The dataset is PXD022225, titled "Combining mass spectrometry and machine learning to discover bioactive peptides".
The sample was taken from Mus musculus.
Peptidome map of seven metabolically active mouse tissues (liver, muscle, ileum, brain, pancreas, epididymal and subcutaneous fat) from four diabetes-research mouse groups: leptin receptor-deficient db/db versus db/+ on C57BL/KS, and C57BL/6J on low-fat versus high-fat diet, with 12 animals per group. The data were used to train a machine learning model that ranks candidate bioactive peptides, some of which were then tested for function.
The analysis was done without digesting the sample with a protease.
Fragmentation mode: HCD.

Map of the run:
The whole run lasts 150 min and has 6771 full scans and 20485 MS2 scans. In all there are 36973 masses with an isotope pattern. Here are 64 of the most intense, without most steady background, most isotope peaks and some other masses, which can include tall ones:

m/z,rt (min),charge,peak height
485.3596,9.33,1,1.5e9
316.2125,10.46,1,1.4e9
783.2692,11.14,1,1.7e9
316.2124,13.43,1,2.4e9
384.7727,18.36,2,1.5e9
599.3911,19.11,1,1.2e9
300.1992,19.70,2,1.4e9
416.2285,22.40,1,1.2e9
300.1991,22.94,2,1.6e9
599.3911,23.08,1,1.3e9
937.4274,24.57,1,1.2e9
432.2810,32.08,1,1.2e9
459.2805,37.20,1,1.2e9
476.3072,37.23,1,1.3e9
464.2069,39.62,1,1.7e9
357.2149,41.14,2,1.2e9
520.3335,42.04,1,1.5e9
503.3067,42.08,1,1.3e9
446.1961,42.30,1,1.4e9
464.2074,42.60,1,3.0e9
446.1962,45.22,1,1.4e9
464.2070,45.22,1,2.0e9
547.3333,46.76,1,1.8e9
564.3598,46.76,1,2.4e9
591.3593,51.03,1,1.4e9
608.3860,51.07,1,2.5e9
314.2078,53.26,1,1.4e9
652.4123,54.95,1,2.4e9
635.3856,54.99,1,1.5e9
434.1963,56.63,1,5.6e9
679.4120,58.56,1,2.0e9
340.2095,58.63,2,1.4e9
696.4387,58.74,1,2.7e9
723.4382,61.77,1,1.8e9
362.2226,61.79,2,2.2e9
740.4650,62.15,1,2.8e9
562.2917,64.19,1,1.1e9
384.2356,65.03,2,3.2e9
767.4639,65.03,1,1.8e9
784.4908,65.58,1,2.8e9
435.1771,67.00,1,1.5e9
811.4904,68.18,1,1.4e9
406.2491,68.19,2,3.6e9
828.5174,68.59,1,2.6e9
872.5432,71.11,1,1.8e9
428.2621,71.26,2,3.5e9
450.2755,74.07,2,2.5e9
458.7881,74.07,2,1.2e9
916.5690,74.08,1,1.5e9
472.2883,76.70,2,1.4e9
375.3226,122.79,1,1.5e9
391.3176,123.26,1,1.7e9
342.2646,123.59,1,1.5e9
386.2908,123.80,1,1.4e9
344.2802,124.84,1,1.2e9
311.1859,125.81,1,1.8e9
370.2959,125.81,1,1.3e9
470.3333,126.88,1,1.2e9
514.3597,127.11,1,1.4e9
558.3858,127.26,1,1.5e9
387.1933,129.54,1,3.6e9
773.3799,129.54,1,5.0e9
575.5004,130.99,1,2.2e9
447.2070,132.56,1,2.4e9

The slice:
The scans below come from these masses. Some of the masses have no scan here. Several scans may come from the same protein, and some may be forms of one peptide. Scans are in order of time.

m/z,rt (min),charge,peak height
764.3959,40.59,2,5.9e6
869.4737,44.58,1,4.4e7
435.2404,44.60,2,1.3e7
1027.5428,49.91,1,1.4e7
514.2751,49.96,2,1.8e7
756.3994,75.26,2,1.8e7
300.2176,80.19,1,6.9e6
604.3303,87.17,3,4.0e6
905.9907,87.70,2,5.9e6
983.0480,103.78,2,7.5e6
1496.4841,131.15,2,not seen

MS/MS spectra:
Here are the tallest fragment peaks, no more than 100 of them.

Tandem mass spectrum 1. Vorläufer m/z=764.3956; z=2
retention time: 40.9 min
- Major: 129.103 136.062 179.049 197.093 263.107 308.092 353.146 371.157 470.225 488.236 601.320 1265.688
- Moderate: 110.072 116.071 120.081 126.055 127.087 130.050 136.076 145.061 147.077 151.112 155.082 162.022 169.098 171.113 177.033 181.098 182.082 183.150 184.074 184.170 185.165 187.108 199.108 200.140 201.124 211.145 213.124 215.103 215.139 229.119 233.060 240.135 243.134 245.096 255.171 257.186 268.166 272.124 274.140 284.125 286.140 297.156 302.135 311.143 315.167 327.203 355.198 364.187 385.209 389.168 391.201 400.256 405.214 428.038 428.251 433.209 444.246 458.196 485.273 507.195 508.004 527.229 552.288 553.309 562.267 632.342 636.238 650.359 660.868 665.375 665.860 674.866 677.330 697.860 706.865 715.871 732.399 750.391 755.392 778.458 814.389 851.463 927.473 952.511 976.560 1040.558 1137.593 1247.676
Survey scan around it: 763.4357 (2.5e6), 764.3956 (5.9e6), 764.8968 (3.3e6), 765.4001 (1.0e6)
ID: [+42.0106]-TASSVLLHTGQKM[+15.9949]P
Reliability: very high, 99%
Annotation: {"116.071": "y1+", "263.107": "y2+", "391.201": "y3+", "677.330": "y6+", "814.389": "y7+", "927.473": "y8+", "1040.558": "y9+", "215.103": "b2+", "302.135": "b3+", "389.168": "b4+", "488.236": "b5+", "601.320": "b6+", "851.463": "b8+", "952.511": "b9+", "1137.593": "b11+", "1265.688": "b12+", "706.865": "b13++", "199.108": "y2-CH4SO+", "245.096": "y2-H2O+", "327.203": "y3-CH4SO+", "750.391": "y7-CH4SO+", "976.560": "y9-CH4SO+", "197.093": "b2-H2O+", "284.125": "b3-H2O+", "371.157": "b4-H2O+", "470.225": "b5-H2O+", "1247.676": "b12-H2O+", "697.860": "b13-H2O++", "187.108": "a2+", "274.140": "a3+", "732.399": "precursor-CH4SO++", "755.392": "precursor-H2O++", "110.072": "immonium H"}

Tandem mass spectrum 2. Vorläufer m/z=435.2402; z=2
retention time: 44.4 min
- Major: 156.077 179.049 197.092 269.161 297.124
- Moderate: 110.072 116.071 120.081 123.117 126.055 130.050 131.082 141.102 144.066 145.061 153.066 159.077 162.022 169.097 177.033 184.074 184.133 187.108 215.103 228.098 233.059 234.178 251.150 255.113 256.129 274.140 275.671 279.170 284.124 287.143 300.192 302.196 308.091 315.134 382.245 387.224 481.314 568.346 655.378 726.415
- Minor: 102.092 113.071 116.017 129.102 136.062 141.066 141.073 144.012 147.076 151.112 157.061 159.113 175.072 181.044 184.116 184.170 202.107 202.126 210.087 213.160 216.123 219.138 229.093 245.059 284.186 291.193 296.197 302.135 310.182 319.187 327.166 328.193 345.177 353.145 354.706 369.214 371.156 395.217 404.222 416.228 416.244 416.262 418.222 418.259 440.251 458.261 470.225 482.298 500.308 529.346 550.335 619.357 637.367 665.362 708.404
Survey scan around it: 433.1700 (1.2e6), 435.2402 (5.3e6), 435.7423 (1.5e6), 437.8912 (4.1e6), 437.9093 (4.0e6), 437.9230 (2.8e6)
Against scan 1, the neutral mass is about 658.31 Da lighter. Shared peaks include scan 1's b2+ and b3+. Moved by the same mass: scan 1's y7+ to 156.077 (y1+ here), y8+ to 269.161 (y2+ here), y9+ to 382.245 (y3+ here).
ID: [+42.0106]-TASSVLLH
Reliability: very high, 99%
Annotation: {"156.077": "y1+", "269.161": "y2+", "382.245": "y3+", "481.314": "y4+", "568.346": "y5+", "655.378": "y6+", "328.193": "y6++", "726.415": "y7+", "144.066": "b1+", "215.103": "b2+", "302.135": "b3+", "251.150": "y2-H2O+", "550.335": "y5-H2O+", "275.671": "y5-H2O++", "637.367": "y6-H2O+", "319.187": "y6-H2O++", "708.404": "y7-H2O+", "354.706": "y7-H2O++", "197.092": "b2-H2O+", "284.124": "b3-H2O+", "371.156": "b4-H2O+", "470.225": "b5-H2O+", "116.071": "a1+", "187.108": "a2+", "274.140": "a3+", "131.082": "int AS-CO", "141.066": "int AS-H2O", "147.076": "int SS-CO", "157.061": "int SS-H2O", "159.077": "int AS", "175.072": "int SS", "213.160": "int VL", "300.192": "int SVL", "345.177": "int ASSV", "387.224": "int SSVL", "110.072": "immonium H"}

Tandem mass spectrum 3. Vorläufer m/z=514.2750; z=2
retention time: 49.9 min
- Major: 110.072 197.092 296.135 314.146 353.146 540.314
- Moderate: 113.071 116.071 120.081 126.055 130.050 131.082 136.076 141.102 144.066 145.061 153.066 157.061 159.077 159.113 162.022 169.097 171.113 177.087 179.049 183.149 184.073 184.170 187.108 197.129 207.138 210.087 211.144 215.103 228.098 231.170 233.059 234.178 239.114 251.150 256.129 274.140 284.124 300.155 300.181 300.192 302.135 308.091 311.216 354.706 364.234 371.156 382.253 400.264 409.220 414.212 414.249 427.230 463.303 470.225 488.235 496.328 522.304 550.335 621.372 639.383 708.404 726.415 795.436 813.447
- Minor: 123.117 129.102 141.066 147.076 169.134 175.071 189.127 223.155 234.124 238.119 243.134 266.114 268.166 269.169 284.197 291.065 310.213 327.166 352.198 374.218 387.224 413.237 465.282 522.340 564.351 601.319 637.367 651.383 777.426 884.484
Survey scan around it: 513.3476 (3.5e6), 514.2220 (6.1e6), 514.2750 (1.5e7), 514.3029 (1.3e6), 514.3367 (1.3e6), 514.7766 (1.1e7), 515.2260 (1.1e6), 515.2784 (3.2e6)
Relative to scan 2, this peptide measures about 158.07 Da heavier. Shared peaks include that scan's b1+, b2+ and b3+. Moved by the same mass: scan 2's y1+ to 314.146 (y3+ here), y2+ to 427.230 (y4+ here), y3+ to 540.314 (y5+ here), y4+ to 639.383 (y6+ here), y5+ to 726.415 (y7+ here).
ID: [+42.0106]-TASSVLLHTG
Reliability: very high, 99%
Annotation: {"177.087": "y2+", "314.146": "y3+", "427.230": "y4+", "540.314": "y5+", "639.383": "y6+", "726.415": "y7+", "813.447": "y8+", "884.484": "y9+", "144.066": "b1+", "215.103": "b2+", "302.135": "b3+", "488.235": "b5+", "601.319": "b6+", "159.077": "y2-H2O+", "296.135": "y3-H2O+", "409.220": "y4-H2O+", "522.304": "y5-H2O+", "621.372": "y6-H2O+", "708.404": "y7-H2O+", "354.706": "y7-H2O++", "795.436": "y8-H2O+", "197.092": "b2-H2O+", "284.124": "b3-H2O+", "371.156": "b4-H2O+", "470.225": "b5-H2O+", "116.071": "a1+", "187.108": "a2+", "274.140": "a3+", "147.076": "int SS-CO", "157.061": "int SS-H2O", "175.071": "int SS", "223.155": "int LH-CO", "239.114": "int HT", "251.150": "int LH", "300.192": "int SVL", "352.198": "int LHT", "364.234": "int LLH", "387.224": "int SSVL", "463.303": "int VLLH", "465.282": "int LLHT", "110.072": "immonium H"}

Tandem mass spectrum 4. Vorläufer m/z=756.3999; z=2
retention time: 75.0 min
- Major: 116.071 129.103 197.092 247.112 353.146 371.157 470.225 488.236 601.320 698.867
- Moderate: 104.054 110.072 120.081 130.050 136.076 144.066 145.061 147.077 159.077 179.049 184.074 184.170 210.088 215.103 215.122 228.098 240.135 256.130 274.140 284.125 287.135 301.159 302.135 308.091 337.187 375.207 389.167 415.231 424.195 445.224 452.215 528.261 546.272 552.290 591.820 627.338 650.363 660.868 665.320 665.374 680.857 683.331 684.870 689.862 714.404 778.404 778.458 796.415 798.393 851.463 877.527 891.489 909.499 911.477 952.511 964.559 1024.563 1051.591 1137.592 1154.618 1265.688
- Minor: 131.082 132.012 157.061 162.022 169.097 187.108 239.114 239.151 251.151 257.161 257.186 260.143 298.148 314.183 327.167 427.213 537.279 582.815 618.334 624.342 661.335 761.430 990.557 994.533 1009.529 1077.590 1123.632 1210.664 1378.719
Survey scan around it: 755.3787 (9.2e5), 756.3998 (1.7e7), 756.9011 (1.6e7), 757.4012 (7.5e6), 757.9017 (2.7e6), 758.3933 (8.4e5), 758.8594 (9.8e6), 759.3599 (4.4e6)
Against scan 1, the neutral mass is about 15.99 Da lighter. Shared peaks include that scan's b4+, b5+, b6+, b8+, b9+, b11+, b12+ and y1+. Moved by the same mass, divided by the ion's charge: that scan's b13++ to 698.867, y2+ to 247.112, y3+ to 375.207, y6+ to 661.335, y7+ to 798.393.
ID: [+42.0106]-TASSVLLHTGQKMP
Reliability: very high, 99%
Annotation: {"116.071": "y1+", "247.112": "y2+", "375.207": "y3+", "661.335": "y6+", "798.393": "y7+", "911.477": "y8+", "1024.563": "y9+", "1123.632": "y10+", "1210.664": "y11+", "684.870": "y13++", "144.066": "b1+", "215.103": "b2+", "302.135": "b3+", "389.167": "b4+", "488.236": "b5+", "601.320": "b6+", "714.404": "b7+", "851.463": "b8+", "952.511": "b9+", "1009.529": "b10+", "1137.592": "b11+", "1265.688": "b12+", "698.867": "b13++", "197.092": "b2-H2O+", "284.125": "b3-H2O+", "371.157": "b4-H2O+", "470.225": "b5-H2O+", "624.342": "b12-H2O++", "1378.719": "b13-H2O+", "689.862": "b13-H2O++", "187.108": "a2+", "274.140": "a3+", "131.082": "int AS-CO", "159.077": "int AS", "239.114": "int HT", "251.151": "int LH", "257.161": "int QK", "260.143": "int KM", "287.135": "int TGQ", "314.183": "int GQK", "415.231": "int TGQK", "424.195": "int HTGQ", "445.224": "int GQKM", "104.054": "immonium M", "110.072": "immonium H"}

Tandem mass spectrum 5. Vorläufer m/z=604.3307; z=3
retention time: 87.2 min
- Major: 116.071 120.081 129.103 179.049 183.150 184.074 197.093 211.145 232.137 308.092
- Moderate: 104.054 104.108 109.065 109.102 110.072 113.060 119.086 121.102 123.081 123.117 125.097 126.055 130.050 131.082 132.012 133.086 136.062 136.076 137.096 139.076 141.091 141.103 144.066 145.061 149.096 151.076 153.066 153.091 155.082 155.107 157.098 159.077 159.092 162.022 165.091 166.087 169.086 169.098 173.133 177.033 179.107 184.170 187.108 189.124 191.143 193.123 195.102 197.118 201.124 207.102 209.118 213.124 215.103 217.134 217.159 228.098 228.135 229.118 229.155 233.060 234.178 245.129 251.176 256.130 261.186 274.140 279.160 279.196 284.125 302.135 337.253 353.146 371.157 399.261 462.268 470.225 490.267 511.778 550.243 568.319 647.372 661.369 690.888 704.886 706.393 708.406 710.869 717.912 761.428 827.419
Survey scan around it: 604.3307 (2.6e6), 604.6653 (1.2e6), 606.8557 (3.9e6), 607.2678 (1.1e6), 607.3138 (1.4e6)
Compared with scan 1, the neutral mass is about 283.19 Da heavier. Recurring here: scan 1's b2+ and b3+. Shifted by that mass: that scan's y1+ to 399.261 (y4+ here).
ID: [+42.0106]-TASSVLLHTGQKM[+15.9949]PLIG
Reliability: high, 90%
Annotation: {"189.124": "y2+", "399.261": "y4+", "144.066": "b1+", "215.103": "b2+", "302.135": "b3+", "197.093": "b2-H2O+", "284.125": "b3-H2O+", "371.157": "b4-H2O+", "470.225": "b5-H2O+", "116.071": "a1+", "187.108": "a2+", "274.140": "a3+", "104.054": "immonium M", "110.072": "immonium H"}

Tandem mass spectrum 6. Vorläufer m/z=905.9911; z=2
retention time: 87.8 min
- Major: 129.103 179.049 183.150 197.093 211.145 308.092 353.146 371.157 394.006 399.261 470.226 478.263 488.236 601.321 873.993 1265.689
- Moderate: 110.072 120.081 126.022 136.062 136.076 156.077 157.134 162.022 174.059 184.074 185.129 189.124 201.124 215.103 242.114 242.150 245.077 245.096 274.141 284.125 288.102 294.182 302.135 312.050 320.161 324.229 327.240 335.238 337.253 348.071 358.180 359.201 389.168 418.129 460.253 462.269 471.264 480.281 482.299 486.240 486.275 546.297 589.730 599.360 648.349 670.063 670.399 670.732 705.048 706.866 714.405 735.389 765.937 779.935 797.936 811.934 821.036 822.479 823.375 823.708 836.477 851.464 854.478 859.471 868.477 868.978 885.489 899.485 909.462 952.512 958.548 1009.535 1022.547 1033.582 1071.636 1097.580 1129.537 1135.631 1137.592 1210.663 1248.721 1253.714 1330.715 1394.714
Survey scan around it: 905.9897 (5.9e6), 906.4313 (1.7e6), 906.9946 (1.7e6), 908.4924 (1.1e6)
Same neutral mass as scan 5, at another charge. Shared peaks include scan 5's b2+, b3+, y2+ and y4+.
ID: [+42.0106]-TASSVLLHTGQKM[+15.9949]PLIG
Reliability: very high, 99%
Annotation: {"189.124": "y2+", "399.261": "y4+", "546.297": "y5+", "859.471": "y8+", "1097.580": "y10+", "1210.663": "y11+", "215.103": "b2+", "302.135": "b3+", "389.168": "b4+", "488.236": "b5+", "601.321": "b6+", "714.405": "b7+", "851.464": "b8+", "952.512": "b9+", "1009.535": "b10+", "1137.592": "b11+", "1265.689": "b12+", "706.866": "b13++", "811.934": "b15++", "868.477": "b16++", "482.299": "y5-CH4SO+", "1033.582": "y10-CH4SO+", "197.093": "b2-H2O+", "284.125": "b3-H2O+", "371.157": "b4-H2O+", "470.226": "b5-H2O+", "1394.714": "b13-H2O+", "274.141": "a3+", "873.993": "precursor-CH4SO++", "324.229": "int PLI", "358.180": "int M[+15.9949]PL", "471.264": "int M[+15.9949]PLI", "486.275": "int KM[+15.9949]PL", "110.072": "immonium H", "868.978": "b16++ iso1"}

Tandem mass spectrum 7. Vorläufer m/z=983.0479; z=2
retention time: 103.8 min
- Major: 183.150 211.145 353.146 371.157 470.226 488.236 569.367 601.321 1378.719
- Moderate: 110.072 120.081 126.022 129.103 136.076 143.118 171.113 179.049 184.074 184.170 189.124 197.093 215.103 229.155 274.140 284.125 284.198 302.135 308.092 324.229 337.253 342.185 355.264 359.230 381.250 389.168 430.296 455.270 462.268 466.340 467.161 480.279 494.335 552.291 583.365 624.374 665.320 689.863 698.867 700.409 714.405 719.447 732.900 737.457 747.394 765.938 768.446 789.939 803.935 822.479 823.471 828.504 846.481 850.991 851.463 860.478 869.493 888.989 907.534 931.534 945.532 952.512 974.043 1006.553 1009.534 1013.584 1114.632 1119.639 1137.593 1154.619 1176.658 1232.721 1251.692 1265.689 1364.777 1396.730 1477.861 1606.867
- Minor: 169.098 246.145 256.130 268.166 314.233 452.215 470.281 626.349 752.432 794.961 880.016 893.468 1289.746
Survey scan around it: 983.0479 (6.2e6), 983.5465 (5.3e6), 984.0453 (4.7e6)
Relative to scan 4, the neutral mass is about 453.30 Da heavier. Recurring here: that scan's b6+, b7+, b8+, b9+, b10+, b11+, b12+ and b13++. Shifted by that mass: that scan's y1+ to 569.367 (y6+ here), y2+ to 700.409 (y7+ here), y3+ to 828.504 (y8+ here), y6+ to 1114.632 (y11+ here), y7+ to 1251.692 (y12+ here).
ID: [+42.0106]-TASSVLLHTGQKMPLIGLG
Reliability: very high, 99%
Annotation: {"189.124": "y2+", "246.145": "y3+", "359.230": "y4+", "569.367": "y6+", "700.409": "y7+", "828.504": "y8+", "1013.584": "y10+", "1114.632": "y11+", "1251.692": "y12+", "626.349": "y12++", "1364.777": "y13+", "1477.861": "y14+", "215.103": "b2+", "302.135": "b3+", "389.168": "b4+", "488.236": "b5+", "601.321": "b6+", "714.405": "b7+", "851.463": "b8+", "952.512": "b9+", "1009.534": "b10+", "1137.593": "b11+", "1265.689": "b12+", "1396.730": "b13+", "698.867": "b13++", "747.394": "b14++", "1606.867": "b15+", "803.935": "b15++", "860.478": "b16++", "888.989": "b17++", "945.532": "b18++", "171.113": "y2-H2O+", "823.471": "y16-H2O++", "197.093": "b2-H2O+", "284.125": "b3-H2O+", "371.157": "b4-H2O+", "470.226": "b5-H2O+", "1378.719": "b13-H2O+", "689.863": "b13-H2O++", "274.140": "a3+", "974.043": "precursor-H2O++", "183.150": "int PL-CO", "211.145": "int PL", "284.198": "int LIG", "324.229": "int PLI", "342.185": "int MPL", "381.250": "int PLIG", "455.270": "int MPLI", "470.281": "int KMPL", "494.335": "int PLIGL", "110.072": "immonium H"}

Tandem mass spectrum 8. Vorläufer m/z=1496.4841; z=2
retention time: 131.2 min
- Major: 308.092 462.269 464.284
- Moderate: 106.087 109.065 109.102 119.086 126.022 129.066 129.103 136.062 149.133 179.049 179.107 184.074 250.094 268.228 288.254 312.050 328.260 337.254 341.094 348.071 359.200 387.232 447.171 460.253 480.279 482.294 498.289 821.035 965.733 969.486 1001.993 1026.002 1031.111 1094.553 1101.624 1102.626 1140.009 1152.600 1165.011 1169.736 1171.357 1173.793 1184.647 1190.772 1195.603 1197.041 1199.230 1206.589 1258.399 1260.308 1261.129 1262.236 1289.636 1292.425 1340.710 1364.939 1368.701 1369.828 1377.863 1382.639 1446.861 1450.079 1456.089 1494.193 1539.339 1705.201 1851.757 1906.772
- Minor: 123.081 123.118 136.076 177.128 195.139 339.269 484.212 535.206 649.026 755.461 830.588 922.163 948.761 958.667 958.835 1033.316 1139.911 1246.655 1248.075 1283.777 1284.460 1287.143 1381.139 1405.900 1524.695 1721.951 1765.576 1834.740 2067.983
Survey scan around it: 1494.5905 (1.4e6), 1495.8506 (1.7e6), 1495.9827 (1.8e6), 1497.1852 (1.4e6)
ID: no reliable match

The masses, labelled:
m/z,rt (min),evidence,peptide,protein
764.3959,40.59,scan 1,[+42.0106]-TASSVLLHTGQKM[+15.9949]P,Akr1a1
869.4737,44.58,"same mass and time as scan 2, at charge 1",[+42.0106]-TASSVLLH,Akr1a1
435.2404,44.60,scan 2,[+42.0106]-TASSVLLH,Akr1a1
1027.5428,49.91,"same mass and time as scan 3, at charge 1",[+42.0106]-TASSVLLHTG,Akr1a1
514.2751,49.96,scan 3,[+42.0106]-TASSVLLHTG,Akr1a1
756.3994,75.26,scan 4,[+42.0106]-TASSVLLHTGQKMP,Akr1a1
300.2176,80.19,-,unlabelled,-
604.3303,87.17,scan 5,[+42.0106]-TASSVLLHTGQKM[+15.9949]PLIG,Akr1a1
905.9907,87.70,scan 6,[+42.0106]-TASSVLLHTGQKM[+15.9949]PLIG,Akr1a1
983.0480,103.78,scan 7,[+42.0106]-TASSVLLHTGQKMPLIGLG,Akr1a1
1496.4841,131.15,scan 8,unlabelled,-

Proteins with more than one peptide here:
- Scans 1, 2, 3, 4, 5, 6 and 7: 5 peptides of Aldo-keto reductase family 1 member A1 (Akr1a1, Q9JII6). These scans cover residues 2-20 of its 325 residues.